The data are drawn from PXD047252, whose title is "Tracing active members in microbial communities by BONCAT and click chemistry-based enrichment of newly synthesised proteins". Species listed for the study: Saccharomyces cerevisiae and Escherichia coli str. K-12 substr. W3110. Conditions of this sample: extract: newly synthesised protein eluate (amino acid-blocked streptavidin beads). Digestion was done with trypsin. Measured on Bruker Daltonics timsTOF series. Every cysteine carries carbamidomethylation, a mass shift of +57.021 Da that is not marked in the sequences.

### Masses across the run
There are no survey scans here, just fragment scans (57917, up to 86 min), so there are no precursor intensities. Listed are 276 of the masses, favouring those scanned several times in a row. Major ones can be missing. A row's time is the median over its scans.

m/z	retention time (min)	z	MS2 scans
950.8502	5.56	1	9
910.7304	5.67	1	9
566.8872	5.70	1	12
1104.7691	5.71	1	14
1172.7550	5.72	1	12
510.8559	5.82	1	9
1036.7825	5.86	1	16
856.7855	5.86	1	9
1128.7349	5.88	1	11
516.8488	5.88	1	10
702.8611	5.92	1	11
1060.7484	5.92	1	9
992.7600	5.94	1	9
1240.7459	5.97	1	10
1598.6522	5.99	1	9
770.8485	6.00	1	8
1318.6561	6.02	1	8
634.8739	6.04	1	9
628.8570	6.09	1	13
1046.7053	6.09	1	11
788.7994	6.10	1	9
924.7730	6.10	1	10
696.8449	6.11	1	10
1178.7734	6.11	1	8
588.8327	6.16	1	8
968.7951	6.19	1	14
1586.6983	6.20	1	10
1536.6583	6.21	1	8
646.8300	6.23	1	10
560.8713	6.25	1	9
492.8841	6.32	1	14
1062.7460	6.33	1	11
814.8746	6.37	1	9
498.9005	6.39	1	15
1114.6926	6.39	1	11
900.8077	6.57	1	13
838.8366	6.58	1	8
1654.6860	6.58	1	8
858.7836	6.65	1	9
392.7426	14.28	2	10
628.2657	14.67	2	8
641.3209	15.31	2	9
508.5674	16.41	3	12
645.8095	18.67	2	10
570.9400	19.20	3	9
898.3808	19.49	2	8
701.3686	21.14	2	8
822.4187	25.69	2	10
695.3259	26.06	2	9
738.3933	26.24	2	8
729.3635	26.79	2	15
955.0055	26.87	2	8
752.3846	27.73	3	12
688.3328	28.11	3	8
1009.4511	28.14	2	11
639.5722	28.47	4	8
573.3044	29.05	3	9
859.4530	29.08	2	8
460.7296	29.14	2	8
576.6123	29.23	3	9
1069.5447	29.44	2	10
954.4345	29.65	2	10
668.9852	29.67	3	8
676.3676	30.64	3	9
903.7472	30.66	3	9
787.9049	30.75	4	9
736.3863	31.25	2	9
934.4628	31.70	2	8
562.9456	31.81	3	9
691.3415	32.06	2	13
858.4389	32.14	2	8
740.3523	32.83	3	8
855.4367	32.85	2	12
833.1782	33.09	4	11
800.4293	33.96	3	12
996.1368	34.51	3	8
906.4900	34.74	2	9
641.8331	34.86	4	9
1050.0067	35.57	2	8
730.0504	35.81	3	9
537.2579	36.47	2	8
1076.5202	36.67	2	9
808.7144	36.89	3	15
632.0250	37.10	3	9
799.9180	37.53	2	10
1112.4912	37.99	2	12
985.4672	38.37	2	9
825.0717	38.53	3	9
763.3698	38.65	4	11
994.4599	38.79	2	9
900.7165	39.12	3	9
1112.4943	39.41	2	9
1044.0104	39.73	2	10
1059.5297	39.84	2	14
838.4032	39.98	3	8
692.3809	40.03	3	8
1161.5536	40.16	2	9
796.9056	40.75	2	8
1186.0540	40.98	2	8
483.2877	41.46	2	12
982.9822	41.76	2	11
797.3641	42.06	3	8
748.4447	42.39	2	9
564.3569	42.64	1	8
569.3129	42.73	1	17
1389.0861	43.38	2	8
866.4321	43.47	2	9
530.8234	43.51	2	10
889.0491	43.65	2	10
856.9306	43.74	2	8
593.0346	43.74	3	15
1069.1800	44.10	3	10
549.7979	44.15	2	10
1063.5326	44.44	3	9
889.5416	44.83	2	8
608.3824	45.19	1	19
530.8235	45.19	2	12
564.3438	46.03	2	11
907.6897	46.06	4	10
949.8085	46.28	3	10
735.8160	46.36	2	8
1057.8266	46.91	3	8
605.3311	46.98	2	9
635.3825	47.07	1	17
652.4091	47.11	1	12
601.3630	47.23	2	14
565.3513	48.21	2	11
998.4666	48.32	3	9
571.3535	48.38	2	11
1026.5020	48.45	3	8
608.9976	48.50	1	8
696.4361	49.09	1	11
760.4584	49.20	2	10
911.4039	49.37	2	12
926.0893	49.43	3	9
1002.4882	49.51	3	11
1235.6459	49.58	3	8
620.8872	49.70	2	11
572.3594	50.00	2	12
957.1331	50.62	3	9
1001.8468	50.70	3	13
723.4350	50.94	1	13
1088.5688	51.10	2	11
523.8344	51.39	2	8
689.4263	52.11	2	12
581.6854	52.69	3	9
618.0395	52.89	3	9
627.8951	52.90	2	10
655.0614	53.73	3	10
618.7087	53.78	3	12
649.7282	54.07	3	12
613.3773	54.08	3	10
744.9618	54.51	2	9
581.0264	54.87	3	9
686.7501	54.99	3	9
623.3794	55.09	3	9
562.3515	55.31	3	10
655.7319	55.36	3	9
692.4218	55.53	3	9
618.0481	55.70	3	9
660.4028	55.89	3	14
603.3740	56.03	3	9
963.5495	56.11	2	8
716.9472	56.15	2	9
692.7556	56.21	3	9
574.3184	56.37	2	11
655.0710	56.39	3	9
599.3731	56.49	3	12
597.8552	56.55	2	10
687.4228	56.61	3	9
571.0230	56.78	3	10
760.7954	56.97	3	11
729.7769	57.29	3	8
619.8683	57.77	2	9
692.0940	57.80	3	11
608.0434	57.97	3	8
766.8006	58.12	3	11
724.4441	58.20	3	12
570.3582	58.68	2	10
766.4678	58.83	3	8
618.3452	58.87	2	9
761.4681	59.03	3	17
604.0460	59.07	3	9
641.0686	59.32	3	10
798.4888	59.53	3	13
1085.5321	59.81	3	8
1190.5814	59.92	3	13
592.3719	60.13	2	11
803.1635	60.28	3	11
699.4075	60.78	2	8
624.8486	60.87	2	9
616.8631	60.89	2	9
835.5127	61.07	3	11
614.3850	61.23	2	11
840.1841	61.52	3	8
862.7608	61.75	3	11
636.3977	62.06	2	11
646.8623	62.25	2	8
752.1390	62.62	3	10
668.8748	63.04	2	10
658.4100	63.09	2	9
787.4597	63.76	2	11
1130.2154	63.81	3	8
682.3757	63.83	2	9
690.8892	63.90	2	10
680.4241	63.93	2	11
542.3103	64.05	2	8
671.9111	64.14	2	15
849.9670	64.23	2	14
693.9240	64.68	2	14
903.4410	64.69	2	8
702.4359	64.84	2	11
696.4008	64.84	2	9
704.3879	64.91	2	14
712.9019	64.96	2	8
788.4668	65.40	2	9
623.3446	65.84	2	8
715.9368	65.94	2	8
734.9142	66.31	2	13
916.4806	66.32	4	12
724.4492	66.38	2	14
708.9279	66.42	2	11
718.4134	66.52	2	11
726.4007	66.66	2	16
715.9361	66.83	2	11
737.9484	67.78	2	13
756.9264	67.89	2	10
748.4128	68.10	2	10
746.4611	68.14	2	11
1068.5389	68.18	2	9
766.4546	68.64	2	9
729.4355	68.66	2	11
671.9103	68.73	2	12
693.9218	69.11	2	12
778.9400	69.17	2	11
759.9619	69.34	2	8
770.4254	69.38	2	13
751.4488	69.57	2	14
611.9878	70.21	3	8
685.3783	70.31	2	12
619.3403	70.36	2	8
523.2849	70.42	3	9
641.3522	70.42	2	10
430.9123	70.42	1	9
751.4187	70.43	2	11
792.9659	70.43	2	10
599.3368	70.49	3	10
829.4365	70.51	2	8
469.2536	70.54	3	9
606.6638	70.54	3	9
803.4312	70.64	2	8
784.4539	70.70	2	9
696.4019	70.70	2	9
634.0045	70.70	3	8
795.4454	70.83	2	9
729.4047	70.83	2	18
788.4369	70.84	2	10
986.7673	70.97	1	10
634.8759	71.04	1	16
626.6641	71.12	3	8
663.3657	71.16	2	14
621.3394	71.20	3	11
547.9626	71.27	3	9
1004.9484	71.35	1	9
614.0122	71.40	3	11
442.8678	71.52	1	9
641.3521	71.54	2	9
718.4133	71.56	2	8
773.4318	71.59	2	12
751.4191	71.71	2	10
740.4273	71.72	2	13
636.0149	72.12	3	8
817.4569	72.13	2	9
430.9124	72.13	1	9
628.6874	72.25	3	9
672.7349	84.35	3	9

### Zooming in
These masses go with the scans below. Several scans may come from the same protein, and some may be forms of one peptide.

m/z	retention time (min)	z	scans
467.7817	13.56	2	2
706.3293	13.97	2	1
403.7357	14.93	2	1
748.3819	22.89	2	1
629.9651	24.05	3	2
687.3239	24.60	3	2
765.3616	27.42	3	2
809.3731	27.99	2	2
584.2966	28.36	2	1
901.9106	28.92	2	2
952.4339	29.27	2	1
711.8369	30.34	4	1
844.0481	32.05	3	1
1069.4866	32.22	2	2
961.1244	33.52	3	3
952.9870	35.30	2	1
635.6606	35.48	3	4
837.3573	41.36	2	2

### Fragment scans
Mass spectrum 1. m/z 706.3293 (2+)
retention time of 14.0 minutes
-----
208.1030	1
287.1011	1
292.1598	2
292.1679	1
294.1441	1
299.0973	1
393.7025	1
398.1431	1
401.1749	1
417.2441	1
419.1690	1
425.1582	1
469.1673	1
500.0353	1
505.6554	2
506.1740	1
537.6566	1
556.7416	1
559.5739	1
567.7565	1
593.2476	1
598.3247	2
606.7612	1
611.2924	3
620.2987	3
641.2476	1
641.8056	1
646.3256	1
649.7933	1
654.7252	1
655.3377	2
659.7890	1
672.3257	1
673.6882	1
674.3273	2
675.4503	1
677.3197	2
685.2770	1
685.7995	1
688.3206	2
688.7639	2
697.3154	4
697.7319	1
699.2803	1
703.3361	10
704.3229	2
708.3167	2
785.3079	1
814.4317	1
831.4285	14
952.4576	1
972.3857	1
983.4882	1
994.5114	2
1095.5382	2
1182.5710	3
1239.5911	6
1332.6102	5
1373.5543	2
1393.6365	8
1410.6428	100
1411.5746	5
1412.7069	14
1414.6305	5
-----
Peak assignments:
- 417.2441: y3 +IER
- 703.3361: y6 +GND
- 831.4285: y7 +K
- 1095.5382: y9 +TY
- 1182.5710: y10 +S
- 1239.5911: y11 +G
- 620.2987: y11++
- 611.2924: y11-H2O++
- 299.0973: b4-H2O
- 697.3154: prec-H2O++
Matches: {"GDGSTYKGNDIER": "near certain"}

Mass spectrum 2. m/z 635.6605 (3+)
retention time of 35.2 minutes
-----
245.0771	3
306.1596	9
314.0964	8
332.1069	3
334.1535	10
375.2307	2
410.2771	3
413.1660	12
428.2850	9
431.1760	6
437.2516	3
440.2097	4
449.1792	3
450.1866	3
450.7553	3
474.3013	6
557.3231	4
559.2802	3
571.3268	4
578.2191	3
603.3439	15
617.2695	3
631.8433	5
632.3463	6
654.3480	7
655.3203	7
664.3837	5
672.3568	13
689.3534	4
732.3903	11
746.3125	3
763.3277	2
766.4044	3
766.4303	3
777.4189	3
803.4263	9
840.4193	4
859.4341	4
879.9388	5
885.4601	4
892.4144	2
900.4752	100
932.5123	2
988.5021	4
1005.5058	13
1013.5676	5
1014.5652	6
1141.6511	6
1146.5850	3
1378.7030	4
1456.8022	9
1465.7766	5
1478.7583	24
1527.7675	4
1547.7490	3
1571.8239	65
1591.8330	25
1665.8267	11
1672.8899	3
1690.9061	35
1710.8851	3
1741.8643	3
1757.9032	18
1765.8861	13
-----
Peak assignments:
- 375.2307: y3 +TVR
- 474.3013: y4 +V
- 603.3439: y5 +E
- 732.3903: y6 +E
- 803.4263: y7 +A
- 900.4752: y8 +P
- 1013.5676: y9 +I
- 1141.6511: y10 +K
- 571.3268: y10++
- 664.3837: y12++ +SV
- 1456.8022: y13 +E
- 1571.8239: y14 +D
- 1757.9032: y15 +W
- 334.1535: b2 +FW
- 449.1792: b3 +D
- 578.2191: b4 +E
- 892.4144: b7 +SVK
- 1005.5058: b8 +I
- 777.4189: y14-H2O++
- 431.1760: b3-H2O
- 746.3125: b6-H2O
- 306.1596: a2
- 245.0771: int. DE
- 314.0964: int. DES-H2O
- 332.1069: int. DES
- 410.2771: int. KIPA
- 428.2850: int. SVKI
- 1014.5652: y9 M+1
Matches: {"FWDESVKIPAEEVTVR": "near certain"}

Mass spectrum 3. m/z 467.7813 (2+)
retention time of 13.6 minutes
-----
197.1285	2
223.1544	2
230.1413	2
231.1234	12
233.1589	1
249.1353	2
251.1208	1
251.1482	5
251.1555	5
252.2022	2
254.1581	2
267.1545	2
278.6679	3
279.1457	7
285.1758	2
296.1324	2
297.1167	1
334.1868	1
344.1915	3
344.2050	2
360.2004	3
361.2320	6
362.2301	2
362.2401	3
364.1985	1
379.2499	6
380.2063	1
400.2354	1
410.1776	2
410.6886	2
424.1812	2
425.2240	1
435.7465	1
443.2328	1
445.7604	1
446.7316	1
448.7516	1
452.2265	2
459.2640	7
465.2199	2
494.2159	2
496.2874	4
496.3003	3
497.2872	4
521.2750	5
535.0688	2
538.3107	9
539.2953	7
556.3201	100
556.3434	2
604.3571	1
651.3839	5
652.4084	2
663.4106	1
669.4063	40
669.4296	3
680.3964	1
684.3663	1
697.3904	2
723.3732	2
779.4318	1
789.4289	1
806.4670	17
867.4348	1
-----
Peak assignments:
- 360.2004: y3 +GQR
- 459.2640: y4 +V
- 230.1413: y4++
- 556.3201: y5 +P
- 278.6679: y5++
- 669.4063: y6 +L
- 806.4670: y7 +H
- 379.2499: b3 +KHL
- 539.2953: y5-NH3
- 789.4289: y7-NH3
- 249.1353: b2-NH3
- 361.2320: b3-H2O
- 197.1285: int. PV
Matches: {"KHLPVGQR": "near certain"}

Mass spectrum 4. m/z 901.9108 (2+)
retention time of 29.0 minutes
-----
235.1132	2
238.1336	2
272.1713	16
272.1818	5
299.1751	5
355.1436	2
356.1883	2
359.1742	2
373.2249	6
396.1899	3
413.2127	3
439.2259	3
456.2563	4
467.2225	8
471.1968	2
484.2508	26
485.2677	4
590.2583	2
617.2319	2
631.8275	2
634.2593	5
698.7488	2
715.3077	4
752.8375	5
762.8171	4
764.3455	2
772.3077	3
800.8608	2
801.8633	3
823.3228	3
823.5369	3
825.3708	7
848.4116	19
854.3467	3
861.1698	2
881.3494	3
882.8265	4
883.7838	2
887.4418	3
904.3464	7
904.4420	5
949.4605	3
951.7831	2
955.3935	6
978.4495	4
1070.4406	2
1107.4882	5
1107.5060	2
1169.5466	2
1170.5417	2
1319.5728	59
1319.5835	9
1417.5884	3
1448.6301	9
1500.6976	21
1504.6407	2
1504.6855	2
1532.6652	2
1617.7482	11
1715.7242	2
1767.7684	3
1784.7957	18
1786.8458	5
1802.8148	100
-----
Peak assignments:
- 272.1713: y2 +PR
- 978.4495: y8
- 1107.4882: y9 +E
- 1319.5728: y11 +PD
- 1504.6407: y13 +GQ
- 752.8375: y13++
- 1617.7482: y14 +L
- 299.1751: b3 +ANL
- 356.1883: b4 +G
- 484.2508: b5 +Q
- 825.3708: b8 +PDE
- 715.3077: y12-H2O++
- 800.8608: y14-NH3++
- 467.2225: b5-NH3
- 456.2563: a5
- 1802.8148: prec
- 413.2127: int. NLGQ
Matches: {"ANLGQPDEEDYDAIPR": "very likely"}

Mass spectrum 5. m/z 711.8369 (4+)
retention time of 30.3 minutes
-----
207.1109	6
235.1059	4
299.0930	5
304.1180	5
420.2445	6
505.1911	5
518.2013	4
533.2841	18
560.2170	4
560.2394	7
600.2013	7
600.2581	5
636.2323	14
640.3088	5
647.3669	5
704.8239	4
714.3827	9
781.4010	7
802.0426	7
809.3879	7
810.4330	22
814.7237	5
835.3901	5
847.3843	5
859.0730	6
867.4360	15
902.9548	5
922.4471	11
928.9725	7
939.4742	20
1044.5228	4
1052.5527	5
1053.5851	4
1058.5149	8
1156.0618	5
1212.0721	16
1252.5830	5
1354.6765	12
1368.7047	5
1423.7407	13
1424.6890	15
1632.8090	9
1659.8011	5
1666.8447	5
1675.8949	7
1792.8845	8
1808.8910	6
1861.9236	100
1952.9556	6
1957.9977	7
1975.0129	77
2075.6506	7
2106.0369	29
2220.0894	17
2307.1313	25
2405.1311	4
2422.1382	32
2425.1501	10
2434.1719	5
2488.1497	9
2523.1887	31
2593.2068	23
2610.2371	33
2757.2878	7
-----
Peak assignments:
- 420.2445: y4
- 647.3669: y6 +LN
- 810.4330: y7 +Y
- 939.4742: y8 +E
- 1052.5527: y9 +L
- 1632.8090: y14
- 867.4360: y15++ +T
- 902.9548: y16++ +A
- 1861.9236: y17 +G
- 1975.0129: y18 +L
- 2106.0369: y19 +M
- 2220.0894: y20 +N
- 2307.1313: y21 +S
- 2422.1382: y22 +D
- 2523.1887: y23 +T
- 2610.2371: y24 +S
- 235.1059: b2 +AY
- 922.4471: y8-NH3
- 1957.9977: y18-NH3
- 1044.5228: y19-H2O++
- 2405.1311: y22-NH3
- 2593.2068: y24-NH3
- 207.1109: a2
Matches: {"AYSTDSNMLGATHEAKDLEYLNSSVK": "near certain"}

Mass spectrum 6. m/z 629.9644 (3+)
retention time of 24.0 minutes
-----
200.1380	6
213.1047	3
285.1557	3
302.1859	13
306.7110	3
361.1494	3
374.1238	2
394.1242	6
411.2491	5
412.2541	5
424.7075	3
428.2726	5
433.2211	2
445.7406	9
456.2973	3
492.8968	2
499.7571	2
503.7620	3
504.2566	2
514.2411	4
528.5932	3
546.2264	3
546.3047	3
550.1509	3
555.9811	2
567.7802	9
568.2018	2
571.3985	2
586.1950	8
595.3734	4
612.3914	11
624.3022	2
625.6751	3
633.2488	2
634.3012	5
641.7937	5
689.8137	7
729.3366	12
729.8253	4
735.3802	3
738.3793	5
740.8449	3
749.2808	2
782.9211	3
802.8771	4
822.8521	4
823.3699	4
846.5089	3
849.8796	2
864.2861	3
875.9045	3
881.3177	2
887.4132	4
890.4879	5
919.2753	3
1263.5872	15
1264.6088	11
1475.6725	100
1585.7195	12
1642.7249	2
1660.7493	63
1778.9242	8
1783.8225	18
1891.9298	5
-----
Peak assignments:
- 428.2726: y3 +PRR
- 612.3914: y5 +AI
- 890.4879: y7 +YD
- 445.7406: y7++
- 567.7802: y9++ +ED
- 1263.5872: y10 +E
- 689.8137: y11++ +D
- 1475.6725: y12 +P
- 1660.7493: y14 +GQ
- 887.4132: y15++ +L
- 285.1557: b3 +NLG
- 411.2491: y3-NH3
- 595.3734: y5-NH3
- 729.3366: y12-H2O++
- 729.8253: y12-NH3++
- 1585.7195: y13-H2O
- 1642.7249: y14-H2O
- 200.1380: a2
- 394.1242: int. DYD
- 586.1950: int. PDEED
Matches: {"NLGQPDEEDYDAIPRR": "near certain"}

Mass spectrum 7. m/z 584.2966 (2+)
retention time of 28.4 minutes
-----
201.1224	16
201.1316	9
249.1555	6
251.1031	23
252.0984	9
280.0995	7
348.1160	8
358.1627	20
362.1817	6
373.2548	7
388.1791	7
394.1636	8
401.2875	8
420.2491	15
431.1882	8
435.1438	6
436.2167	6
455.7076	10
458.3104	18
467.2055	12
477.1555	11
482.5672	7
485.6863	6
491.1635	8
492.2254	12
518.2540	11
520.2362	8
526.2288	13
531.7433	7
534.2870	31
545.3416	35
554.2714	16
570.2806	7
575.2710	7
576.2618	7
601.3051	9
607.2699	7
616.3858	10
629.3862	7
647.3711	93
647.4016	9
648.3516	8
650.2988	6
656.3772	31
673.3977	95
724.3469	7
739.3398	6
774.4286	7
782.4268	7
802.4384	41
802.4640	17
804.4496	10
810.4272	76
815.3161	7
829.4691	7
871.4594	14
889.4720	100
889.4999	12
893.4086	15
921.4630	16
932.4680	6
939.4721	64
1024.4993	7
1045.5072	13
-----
Compared with scan 5, the neutral mass is about 1676.74 Da lighter. Shared peaks include scan 5's y4, y6, y7 and y8.
Peak assignments:
- 420.2491: y4
- 534.2870: y5 +N
- 647.3711: y6 +L
- 810.4272: y7 +Y
- 939.4721: y8 +E
- 358.1627: b3 +DLE
- 921.4630: y8-H2O
- 201.1224: a2
- 388.1791: int. NSSV
- 520.2362: int. EYLN
Matches: {"DLEYLNSSVK": "near certain"}

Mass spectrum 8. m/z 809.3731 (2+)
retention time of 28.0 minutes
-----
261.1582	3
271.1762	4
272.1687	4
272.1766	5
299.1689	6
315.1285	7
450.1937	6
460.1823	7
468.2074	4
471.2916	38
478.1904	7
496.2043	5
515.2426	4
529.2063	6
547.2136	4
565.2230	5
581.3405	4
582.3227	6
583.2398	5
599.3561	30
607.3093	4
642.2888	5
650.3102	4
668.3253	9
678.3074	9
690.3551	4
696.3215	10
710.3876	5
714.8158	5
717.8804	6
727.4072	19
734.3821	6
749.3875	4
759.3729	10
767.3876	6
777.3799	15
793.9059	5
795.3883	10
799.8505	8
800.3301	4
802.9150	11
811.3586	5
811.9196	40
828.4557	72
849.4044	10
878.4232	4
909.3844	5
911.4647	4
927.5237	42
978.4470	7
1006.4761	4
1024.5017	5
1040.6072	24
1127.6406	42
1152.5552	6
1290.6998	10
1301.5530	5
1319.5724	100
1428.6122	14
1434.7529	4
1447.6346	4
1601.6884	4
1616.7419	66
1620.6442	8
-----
Against scan 4, this peptide measures about 185.08 Da lighter. The peaks in common include that scan's y2, y8 and y11. Shifted by that mass: scan 4's b5 to 299.1689 (b3 here).
Peak assignments:
- 272.1687: y2 +PR
- 734.3821: y6
- 849.4044: y7 +D
- 978.4470: y8 +E
- 1319.5724: y11 +PDE
- 1447.6346: y12 +Q
- 299.1689: b3 +LGQ
- 1301.5530: y11-H2O
- 271.1762: a3
Matches: {"LGQPDEEDYDAIPR": "likely"}

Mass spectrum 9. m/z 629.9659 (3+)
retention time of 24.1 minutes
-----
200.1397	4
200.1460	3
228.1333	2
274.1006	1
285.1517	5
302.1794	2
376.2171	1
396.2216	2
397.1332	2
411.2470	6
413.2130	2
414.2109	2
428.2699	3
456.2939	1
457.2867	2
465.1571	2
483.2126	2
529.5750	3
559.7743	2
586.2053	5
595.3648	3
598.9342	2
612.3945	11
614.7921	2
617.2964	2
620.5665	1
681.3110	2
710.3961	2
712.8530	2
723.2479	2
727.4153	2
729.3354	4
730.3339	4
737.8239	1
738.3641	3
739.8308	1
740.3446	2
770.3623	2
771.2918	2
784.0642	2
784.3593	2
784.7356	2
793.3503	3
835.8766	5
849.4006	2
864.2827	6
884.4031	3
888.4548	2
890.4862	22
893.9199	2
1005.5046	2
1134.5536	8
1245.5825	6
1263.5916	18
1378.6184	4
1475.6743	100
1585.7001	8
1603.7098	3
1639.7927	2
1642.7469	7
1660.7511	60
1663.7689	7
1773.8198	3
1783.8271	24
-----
Same precursor as scan 6 and at about the same time. Recurring here: scan 6's b3, y3, y5, y7, y10, y12 and y14.
Peak assignments:
- 428.2699: y3 +PRR
- 612.3945: y5 +AI
- 727.4153: y6 +D
- 890.4862: y7 +Y
- 1005.5046: y8 +D
- 1134.5536: y9 +E
- 1263.5916: y10 +E
- 1378.6184: y11 +D
- 1475.6743: y12 +P
- 1603.7098: y13 +Q
- 1660.7511: y14 +G
- 1773.8198: y15 +L
- 228.1333: b2 +NL
- 285.1517: b3 +G
- 413.2130: b4 +Q
- 411.2470: y3-NH3
- 595.3648: y5-NH3
- 710.3961: y6-NH3
- 1245.5825: y10-H2O
- 681.3110: y11-NH3++
- 729.3354: y12-H2O++
- 1585.7001: y13-H2O
- 793.3503: y13-H2O++
- 1642.7469: y14-H2O
- 200.1397: a2
- 396.2216: int. LGQP
- 465.1571: int. DYDA
Matches: {"NLGQPDEEDYDAIPRR": "near certain"}

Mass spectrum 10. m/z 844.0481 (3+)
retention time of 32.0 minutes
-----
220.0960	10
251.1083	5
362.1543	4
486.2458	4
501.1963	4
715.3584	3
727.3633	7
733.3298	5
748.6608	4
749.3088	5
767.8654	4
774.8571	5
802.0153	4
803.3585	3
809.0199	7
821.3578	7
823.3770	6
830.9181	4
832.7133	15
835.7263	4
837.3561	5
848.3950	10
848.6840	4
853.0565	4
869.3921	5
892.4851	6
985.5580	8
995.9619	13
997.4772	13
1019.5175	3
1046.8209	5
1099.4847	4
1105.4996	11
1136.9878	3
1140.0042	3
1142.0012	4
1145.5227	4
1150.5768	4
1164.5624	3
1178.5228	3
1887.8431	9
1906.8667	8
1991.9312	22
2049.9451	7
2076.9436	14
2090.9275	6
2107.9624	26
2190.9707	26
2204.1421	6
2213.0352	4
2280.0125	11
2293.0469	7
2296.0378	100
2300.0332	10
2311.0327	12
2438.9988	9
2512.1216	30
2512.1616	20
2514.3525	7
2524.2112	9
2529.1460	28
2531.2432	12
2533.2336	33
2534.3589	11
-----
Peak assignments: no ion series assigned
Matches: no peptide assigned

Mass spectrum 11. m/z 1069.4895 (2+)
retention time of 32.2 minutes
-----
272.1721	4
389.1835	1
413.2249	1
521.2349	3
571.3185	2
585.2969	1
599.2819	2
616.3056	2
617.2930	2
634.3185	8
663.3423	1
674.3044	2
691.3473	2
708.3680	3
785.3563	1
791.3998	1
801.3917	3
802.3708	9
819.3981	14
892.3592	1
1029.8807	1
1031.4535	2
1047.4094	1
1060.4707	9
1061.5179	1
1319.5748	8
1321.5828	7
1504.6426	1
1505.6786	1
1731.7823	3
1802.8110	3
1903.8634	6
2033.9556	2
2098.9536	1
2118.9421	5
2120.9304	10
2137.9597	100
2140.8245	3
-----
Relative to scan 4, the neutral mass is about 335.16 Da heavier. The peaks in common include scan 4's y2, y11 and y13. Shifted by that mass: scan 4's b3 to 634.3185 (b6 here), b5 to 819.3981 (b8 here).
Peak assignments:
- 272.1721: y2 +PR
- 571.3185: y5 +DAI
- 1319.5748: y11
- 1504.6426: y13 +GQ
- 1731.7823: y15 +NL
- 1802.8110: y16 +A
- 1903.8634: y17 +T
- 521.2349: b5
- 634.3185: b6 +L
- 819.3981: b8 +GQ
- 389.1835: b4-H2O
- 616.3056: b6-H2O
- 617.2930: b6-NH3
- 801.3917: b8-H2O
- 802.3708: b8-NH3
- 791.3998: a8
- 1060.4707: prec-H2O++
- 2137.9597: prec
Matches: {"AYTANLGQPDEEDYDAIPR": "near certain"}

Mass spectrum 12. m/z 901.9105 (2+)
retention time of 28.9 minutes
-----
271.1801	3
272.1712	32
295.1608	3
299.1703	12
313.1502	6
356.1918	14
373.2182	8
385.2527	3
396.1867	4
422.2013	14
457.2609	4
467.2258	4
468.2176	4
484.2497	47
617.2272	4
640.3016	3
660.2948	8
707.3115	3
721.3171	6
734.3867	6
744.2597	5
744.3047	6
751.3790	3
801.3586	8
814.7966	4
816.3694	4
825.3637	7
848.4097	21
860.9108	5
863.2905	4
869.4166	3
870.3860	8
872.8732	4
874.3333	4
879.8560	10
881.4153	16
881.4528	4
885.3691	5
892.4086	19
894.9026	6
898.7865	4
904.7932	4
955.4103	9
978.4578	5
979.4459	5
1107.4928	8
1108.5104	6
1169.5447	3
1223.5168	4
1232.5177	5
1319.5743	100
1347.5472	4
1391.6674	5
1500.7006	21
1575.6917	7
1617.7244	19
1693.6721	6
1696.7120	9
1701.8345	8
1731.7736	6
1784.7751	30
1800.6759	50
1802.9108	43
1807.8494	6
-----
The same precursor as scan 4 and at about the same time. Recurring here: scan 4's b4, b5, b8, y2, y8, y9, y11 and y14.
Peak assignments:
- 272.1712: y2 +PR
- 385.2527: y3 +I
- 734.3867: y6 +YDA
- 978.4578: y8 +ED
- 1107.4928: y9 +E
- 1319.5743: y11 +PD
- 660.2948: y11++
- 1617.7244: y14 +LGQ
- 1731.7736: y15 +N
- 299.1703: b3 +ANL
- 356.1918: b4 +G
- 484.2497: b5 +Q
- 825.3637: b8 +PDE
- 1232.5177: b11 +EDY
- 1347.5472: b12 +D
- 744.3047: y13-NH3++
- 467.2258: b5-NH3
- 271.1801: a3
Matches: {"ANLGQPDEEDYDAIPR": "near certain"}

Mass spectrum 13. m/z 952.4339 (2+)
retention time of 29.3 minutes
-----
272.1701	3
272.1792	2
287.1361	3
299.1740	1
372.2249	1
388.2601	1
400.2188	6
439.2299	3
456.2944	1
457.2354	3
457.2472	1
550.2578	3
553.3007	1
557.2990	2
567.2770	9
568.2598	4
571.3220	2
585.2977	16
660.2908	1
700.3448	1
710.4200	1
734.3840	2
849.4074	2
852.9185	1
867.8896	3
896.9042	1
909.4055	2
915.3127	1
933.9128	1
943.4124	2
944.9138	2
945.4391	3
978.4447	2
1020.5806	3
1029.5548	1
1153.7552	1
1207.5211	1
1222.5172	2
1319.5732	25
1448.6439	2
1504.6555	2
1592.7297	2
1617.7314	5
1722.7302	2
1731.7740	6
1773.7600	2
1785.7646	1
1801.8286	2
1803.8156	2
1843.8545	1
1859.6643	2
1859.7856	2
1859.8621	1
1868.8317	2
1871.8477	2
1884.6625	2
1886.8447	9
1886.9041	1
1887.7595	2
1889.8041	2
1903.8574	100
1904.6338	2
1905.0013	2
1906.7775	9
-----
Relative to scan 4, this peptide measures about 101.05 Da heavier. Recurring here: scan 4's y2, y8, y11, y13 and y14. Moved by the same mass: scan 4's b3 to 400.2188 (b4 here), b4 to 457.2354 (b5 here), b5 to 585.2977 (b6 here).
Peak assignments:
- 272.1701: y2 +PR
- 456.2944: y4 +AI
- 571.3220: y5 +D
- 734.3840: y6 +Y
- 849.4074: y7 +D
- 978.4447: y8 +E
- 1222.5172: y10 +DE
- 1319.5732: y11 +P
- 660.2908: y11++
- 1504.6555: y13 +GQ
- 1617.7314: y14 +L
- 1731.7740: y15 +N
- 287.1361: b3 +TAN
- 400.2188: b4 +L
- 457.2354: b5 +G
- 585.2977: b6 +Q
- 553.3007: y5-H2O
- 1785.7646: y16-NH3
- 439.2299: b5-H2O
- 909.4055: b9-NH3
- 372.2249: a4
- 557.2990: a6
- 1903.8574: prec
Matches: {"TANLGQPDEEDYDAIPR": "near certain"}

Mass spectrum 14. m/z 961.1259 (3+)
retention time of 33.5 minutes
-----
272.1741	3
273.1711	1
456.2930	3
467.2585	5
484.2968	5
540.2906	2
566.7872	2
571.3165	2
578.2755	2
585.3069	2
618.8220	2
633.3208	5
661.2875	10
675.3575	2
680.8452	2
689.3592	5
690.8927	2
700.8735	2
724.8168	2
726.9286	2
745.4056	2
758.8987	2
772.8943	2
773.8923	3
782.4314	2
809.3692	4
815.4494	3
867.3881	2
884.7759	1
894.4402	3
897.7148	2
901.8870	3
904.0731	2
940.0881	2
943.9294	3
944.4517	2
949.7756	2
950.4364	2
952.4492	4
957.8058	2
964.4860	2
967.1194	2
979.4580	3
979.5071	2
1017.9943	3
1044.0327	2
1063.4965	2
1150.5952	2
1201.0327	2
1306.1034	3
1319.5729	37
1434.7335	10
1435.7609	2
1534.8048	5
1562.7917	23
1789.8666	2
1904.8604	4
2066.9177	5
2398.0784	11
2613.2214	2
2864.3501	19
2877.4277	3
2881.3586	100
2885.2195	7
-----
Compared with scan 11, this peptide measures about 743.39 Da heavier. Shared peaks include scan 11's y2, y5 and y11. Moved by the same mass: scan 11's b8 to 1562.7917 (b15 here).
Peak assignments:
- 272.1741: y2 +PR
- 456.2930: y4 +AI
- 571.3165: y5 +D
- 1319.5729: y11
- 809.3692: y14++ +LGQ
- 2066.9177: y18
- 2398.0784: y21 +PYA
- 484.2968: b5
- 815.4494: b8 +PYA
- 1150.5952: b11 +YTA
- 689.3592: b13++ +NL
- 1434.7335: b14 +G
- 1562.7917: b15 +Q
- 952.4492: b18++ +PDE
- 943.9294: y17-NH3++
- 467.2585: b5-NH3
- 566.7872: b11-H2O++
- 680.8452: b13-NH3++
- 772.8943: b15-H2O++
- 1534.8048: a15
- 2881.3586: prec
Matches: {"QKGAVPYAYTANLGQPDEEDYDAIPR": "very likely"}

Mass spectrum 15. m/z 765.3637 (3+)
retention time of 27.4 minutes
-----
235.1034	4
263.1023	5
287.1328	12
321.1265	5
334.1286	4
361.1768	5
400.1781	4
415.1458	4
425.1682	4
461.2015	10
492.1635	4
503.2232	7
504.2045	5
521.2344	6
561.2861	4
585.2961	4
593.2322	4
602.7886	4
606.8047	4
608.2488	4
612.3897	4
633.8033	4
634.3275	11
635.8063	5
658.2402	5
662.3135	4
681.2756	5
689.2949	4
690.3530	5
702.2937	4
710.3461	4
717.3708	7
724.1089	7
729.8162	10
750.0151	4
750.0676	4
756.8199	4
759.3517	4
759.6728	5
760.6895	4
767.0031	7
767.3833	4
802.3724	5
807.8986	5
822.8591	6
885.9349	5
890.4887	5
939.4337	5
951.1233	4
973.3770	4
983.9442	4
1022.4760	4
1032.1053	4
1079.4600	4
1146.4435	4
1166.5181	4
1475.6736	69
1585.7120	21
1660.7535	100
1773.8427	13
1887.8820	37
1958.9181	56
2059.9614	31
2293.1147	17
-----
Relative to scan 11, the neutral mass is about 156.10 Da heavier. Recurring here: that scan's b5 and b6. Moved by the same mass: scan 11's y11 to 1475.6736 (y12 here), y13 to 1660.7535 (y14 here), y15 to 1887.8820 (y16 here), y16 to 1958.9181 (y17 here), y17 to 2059.9614 (y18 here).
Peak assignments:
- 612.3897: y5
- 890.4887: y7 +YD
- 1475.6736: y12
- 802.3724: y13++ +Q
- 1660.7535: y14 +G
- 1773.8427: y15 +L
- 1887.8820: y16 +N
- 1958.9181: y17 +A
- 2059.9614: y18 +T
- 235.1034: b2 +AY
- 521.2344: b5 +TAN
- 634.3275: b6 +L
- 729.8162: y12-NH3++
- 1585.7120: y13-H2O
- 503.2232: b5-H2O
- 504.2045: b5-NH3
- 759.3517: prec-H2O+++
- 759.6728: prec-NH3+++
- 287.1328: int. TAN
Matches: {"AYTANLGQPDEEDYDAIPRR": "very likely"}

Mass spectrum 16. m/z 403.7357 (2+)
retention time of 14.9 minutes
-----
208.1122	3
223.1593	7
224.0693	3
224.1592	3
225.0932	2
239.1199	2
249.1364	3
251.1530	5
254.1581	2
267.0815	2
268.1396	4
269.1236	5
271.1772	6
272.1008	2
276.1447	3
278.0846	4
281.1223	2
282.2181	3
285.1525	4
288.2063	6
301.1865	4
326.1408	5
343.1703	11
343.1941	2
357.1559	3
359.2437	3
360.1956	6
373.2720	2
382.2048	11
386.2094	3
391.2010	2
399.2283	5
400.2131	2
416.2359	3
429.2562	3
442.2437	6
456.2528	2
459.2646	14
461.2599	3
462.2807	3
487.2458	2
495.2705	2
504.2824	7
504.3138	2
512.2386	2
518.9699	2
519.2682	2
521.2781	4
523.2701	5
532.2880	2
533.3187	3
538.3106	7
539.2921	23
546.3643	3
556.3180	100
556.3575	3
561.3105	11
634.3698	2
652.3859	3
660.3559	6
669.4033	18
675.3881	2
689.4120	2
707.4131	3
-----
Relative to scan 3, the neutral mass is about 128.09 Da lighter. The peaks in common include that scan's y3, y4, y5 and y6. Moved by the same mass: scan 3's b3 to 251.1530 (b2 here).
Peak assignments:
- 360.1956: y3 +GQR
- 459.2646: y4 +V
- 556.3180: y5 +P
- 669.4033: y6 +L
- 251.1530: b2 +HL
- 343.1703: y3-NH3
- 442.2437: y4-NH3
- 539.2921: y5-NH3
- 652.3859: y6-NH3
- 429.2562: b4-H2O
- 223.1593: a2
- 285.1525: int. VGQ
- 382.2048: int. PVGQ
Matches: {"HLPVGQR": "very likely"}

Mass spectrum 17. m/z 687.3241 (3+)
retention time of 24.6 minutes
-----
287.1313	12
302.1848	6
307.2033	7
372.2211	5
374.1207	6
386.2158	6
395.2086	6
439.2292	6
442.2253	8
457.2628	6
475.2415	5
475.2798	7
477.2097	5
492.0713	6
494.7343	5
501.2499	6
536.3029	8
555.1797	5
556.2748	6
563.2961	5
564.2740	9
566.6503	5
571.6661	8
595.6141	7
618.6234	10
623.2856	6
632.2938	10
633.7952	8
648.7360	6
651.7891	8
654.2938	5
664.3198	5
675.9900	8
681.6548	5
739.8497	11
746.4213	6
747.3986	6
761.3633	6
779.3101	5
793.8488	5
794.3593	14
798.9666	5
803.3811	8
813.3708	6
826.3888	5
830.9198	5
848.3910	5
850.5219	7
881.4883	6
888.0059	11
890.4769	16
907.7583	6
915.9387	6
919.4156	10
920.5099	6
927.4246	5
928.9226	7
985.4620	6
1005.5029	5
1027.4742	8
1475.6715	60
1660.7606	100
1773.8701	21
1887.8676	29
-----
Relative to scan 13, this peptide measures about 156.10 Da heavier. Recurring here: scan 13's b3. Moved by the same mass: that scan's y6 to 890.4769 (y7 here), y7 to 1005.5029 (y8 here), y11 to 1475.6715 (y12 here), y13 to 1660.7606 (y14 here), y15 to 1887.8676 (y16 here).
Peak assignments:
- 890.4769: y7
- 1005.5029: y8 +D
- 632.2938: y10++ +EE
- 1475.6715: y12 +PD
- 1660.7606: y14 +GQ
- 1773.8701: y15 +L
- 1887.8676: y16 +N
- 287.1313: b3 +TAN
- 494.7343: y8-NH3++
- 623.2856: y10-H2O++
- 793.8488: y13-NH3++
- 439.2292: b5-H2O
- 681.6548: prec-NH3+++
Matches: {"TANLGQPDEEDYDAIPRR": "very likely"}

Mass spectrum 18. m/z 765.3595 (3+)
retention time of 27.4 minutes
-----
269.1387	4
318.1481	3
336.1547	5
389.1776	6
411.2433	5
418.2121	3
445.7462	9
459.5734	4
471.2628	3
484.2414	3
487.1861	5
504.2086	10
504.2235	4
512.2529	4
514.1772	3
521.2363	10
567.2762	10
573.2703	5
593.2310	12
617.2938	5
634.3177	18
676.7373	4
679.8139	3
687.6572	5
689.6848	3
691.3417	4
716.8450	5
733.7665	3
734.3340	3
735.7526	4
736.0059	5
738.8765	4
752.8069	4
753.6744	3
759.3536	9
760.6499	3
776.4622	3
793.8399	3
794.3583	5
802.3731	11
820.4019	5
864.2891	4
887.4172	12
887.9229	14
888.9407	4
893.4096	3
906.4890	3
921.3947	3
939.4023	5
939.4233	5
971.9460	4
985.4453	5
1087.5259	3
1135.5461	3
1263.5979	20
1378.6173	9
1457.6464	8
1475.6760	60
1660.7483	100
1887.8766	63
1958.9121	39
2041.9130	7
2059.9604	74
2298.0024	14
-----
The same precursor as scan 15 and at about the same time. Recurring here: that scan's b5, b6, y12, y13++, y14, y16, y17 and y18.
Peak assignments:
- 445.7462: y7++
- 1263.5979: y10 +EED
- 1378.6173: y11 +D
- 1475.6760: y12 +P
- 802.3731: y13++ +Q
- 1660.7483: y14 +G
- 887.4172: y15++ +L
- 1887.8766: y16 +N
- 1958.9121: y17 +A
- 2059.9604: y18 +T
- 336.1547: b3 +AYT
- 521.2363: b5 +AN
- 634.3177: b6 +L
- 691.3417: b7 +G
- 411.2433: y3-NH3
- 1457.6464: y12-H2O
- 318.1481: b3-H2O
- 389.1776: b4-H2O
- 504.2086: b5-NH3
- 617.2938: b6-NH3
- 759.3536: prec-H2O+++
- 887.9229: y15++ M+1
Matches: {"AYTANLGQPDEEDYDAIPRR": "near certain"}

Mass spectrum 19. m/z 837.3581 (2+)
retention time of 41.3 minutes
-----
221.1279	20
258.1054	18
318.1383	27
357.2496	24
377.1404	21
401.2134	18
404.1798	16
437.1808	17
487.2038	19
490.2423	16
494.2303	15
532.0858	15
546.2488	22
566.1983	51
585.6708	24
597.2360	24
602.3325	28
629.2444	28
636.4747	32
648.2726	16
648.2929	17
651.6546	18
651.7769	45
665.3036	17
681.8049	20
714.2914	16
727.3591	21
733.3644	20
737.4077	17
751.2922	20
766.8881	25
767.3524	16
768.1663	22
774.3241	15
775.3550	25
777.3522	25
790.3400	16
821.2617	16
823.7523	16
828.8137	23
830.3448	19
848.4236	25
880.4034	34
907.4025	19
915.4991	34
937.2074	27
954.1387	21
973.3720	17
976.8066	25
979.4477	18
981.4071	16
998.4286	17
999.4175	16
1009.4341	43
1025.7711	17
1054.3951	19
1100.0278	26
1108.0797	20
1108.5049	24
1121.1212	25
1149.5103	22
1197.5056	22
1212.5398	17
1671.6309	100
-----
Peak assignments:
- 602.3325: y5
- 733.3644: y6 +M
- 880.4034: y7 +M(+15.99)
- 1009.4341: y8 +E
- 1108.5049: y9 +V
- 566.1983: b5
- 546.2488: y9-NH3++
- 1054.3951: b9-H2O
- 221.1279: a2
Matches: {"TFSDDVEM(+15.99)MLEANR": "very likely", "TFSDDVEMM(+15.99)LEANR": "long shot"}
Same sequence; the site is what is uncertain.

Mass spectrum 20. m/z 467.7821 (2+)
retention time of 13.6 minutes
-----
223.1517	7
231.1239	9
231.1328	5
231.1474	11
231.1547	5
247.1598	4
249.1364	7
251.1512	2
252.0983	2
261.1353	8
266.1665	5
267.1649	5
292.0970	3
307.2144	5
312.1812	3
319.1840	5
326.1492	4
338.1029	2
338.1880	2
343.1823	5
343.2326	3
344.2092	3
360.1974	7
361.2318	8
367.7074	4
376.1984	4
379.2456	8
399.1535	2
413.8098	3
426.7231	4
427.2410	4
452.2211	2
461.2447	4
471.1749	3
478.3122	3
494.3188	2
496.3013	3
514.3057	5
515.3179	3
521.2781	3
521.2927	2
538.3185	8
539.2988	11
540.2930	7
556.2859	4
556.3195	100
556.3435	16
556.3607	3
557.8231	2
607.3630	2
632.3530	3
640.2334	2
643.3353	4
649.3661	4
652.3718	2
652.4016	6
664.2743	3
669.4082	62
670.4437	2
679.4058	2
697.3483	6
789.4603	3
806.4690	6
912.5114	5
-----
The same precursor as scan 3 and at about the same time. Shared peaks include scan 3's b3, y3, y5, y6 and y7.
Peak assignments:
- 360.1974: y3 +GQR
- 556.3195: y5 +PV
- 669.4082: y6 +L
- 806.4690: y7 +H
- 379.2456: b3 +KHL
- 539.2988: y5-NH3
- 652.3718: y6-NH3
- 249.1364: b2-NH3
- 361.2318: b3-H2O
- 251.1512: int. HL
Matches: {"KHLPVGQR": "very likely"}

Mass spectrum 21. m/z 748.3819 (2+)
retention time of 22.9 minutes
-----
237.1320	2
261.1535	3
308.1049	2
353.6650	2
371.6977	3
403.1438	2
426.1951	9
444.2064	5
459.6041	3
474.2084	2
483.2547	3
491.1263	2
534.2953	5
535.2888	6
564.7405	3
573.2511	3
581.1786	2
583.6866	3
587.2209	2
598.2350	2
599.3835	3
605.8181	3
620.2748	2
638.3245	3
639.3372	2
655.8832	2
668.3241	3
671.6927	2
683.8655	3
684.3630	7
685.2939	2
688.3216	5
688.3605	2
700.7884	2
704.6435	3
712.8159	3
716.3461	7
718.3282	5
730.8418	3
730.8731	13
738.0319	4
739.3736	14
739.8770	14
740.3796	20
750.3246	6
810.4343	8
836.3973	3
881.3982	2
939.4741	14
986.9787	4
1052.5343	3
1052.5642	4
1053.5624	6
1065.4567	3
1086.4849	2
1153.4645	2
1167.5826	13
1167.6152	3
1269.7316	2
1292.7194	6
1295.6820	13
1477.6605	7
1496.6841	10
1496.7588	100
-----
Compared with scan 7, the neutral mass is about 328.17 Da heavier. Recurring here: that scan's y5, y7 and y8.
Peak assignments:
- 534.2953: y5
- 810.4343: y7 +YL
- 939.4741: y8 +E
- 1052.5642: y9 +L
- 1167.5826: y10 +D
- 1295.6820: y11 +K
- 683.8655: y12++ +A
- 444.2064: b4
- 639.3372: y11-H2O++
- 426.1951: b4-H2O
- 668.3241: b6-H2O
- 739.3736: prec-H2O++
- 739.8770: prec-NH3++
- 740.3796: prec-NH3++ M+1
Matches: {"EAKDLEYLNSSVK": "near certain"}

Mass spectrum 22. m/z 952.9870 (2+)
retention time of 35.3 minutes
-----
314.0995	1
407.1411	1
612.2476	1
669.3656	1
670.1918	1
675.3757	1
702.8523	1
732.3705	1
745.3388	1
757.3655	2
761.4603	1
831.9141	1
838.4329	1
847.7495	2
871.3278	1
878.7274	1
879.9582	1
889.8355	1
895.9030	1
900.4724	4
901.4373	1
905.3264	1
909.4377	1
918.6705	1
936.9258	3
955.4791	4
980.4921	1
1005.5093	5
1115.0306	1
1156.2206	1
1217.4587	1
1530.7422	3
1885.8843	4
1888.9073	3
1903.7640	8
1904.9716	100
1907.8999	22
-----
Peak assignments:
- 900.4724: y8
- 1005.5093: b8
- 1530.7422: b13
- 757.3655: b13-NH3++
- 1904.9716: prec
Matches: {"FWDESVKIPAEEVTVR": "toss-up"}

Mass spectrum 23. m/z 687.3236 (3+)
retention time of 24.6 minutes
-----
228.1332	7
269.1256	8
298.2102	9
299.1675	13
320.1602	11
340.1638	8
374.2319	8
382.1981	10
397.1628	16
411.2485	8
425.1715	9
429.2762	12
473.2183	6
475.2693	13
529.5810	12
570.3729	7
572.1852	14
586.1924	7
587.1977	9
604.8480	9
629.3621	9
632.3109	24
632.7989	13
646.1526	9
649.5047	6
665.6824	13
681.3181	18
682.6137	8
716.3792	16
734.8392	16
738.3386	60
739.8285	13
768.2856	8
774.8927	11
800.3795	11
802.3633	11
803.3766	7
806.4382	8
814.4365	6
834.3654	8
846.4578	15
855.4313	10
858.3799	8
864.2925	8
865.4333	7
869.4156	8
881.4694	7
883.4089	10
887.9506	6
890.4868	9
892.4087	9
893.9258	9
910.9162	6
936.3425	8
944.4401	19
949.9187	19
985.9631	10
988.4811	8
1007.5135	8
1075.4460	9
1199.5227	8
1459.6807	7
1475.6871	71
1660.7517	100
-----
Same precursor as scan 17 and at about the same time. Recurring here: that scan's y7, y12 and y14.
Peak assignments:
- 890.4868: y7
- 632.3109: y10++ +EED
- 1475.6871: y12 +PD
- 738.3386: y12++
- 802.3633: y13++ +Q
- 1660.7517: y14 +G
- 944.4401: y16++ +NL
- 411.2485: y3-NH3
- 988.4811: y8-NH3
- 269.1256: b3-H2O
- 681.3181: prec-H2O+++
Matches: {"TANLGQPDEEDYDAIPRR": "very likely"}

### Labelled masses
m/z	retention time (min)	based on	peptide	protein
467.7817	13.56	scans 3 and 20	KHLPVGQR	argG
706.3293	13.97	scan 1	GDGSTYKGNDIER	argG
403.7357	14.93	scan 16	HLPVGQR	argG
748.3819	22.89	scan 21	EAKDLEYLNSSVK	argG
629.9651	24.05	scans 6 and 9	NLGQPDEEDYDAIPRR	argG
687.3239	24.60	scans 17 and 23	TANLGQPDEEDYDAIPRR	argG
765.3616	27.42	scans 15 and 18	AYTANLGQPDEEDYDAIPRR	argG
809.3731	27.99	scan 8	LGQPDEEDYDAIPR (uncertain)	argG, if the peptide is right
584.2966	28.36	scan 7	DLEYLNSSVK	argG
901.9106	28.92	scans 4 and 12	ANLGQPDEEDYDAIPR	argG
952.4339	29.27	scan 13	TANLGQPDEEDYDAIPR	argG
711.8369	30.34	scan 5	AYSTDSNMLGATHEAKDLEYLNSSVK	argG
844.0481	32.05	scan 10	unlabelled	-
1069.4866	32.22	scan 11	AYTANLGQPDEEDYDAIPR	argG
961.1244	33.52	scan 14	QKGAVPYAYTANLGQPDEEDYDAIPR	argG
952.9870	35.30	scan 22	FWDESVKIPAEEVTVR (uncertain)	argG, if the peptide is right
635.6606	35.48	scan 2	FWDESVKIPAEEVTVR	argG
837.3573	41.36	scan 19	TFSDDVEM(+15.99)MLEANR (site uncertain)	argG

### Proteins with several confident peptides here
- Scans 1, 2, 3, 4, 5, 6, 7, 9, 11, 12, 13, 14, 15, 16, 17, 18, 19, 20, 21 and 23: 15 peptides of Argininosuccinate synthase (argG, P0A6E4). These scans cover residues 6-13, 33-59, 127-139, 190-215, 225-240 and 253-266 of its 447 residues. Scans 8 and 22 may belong here too.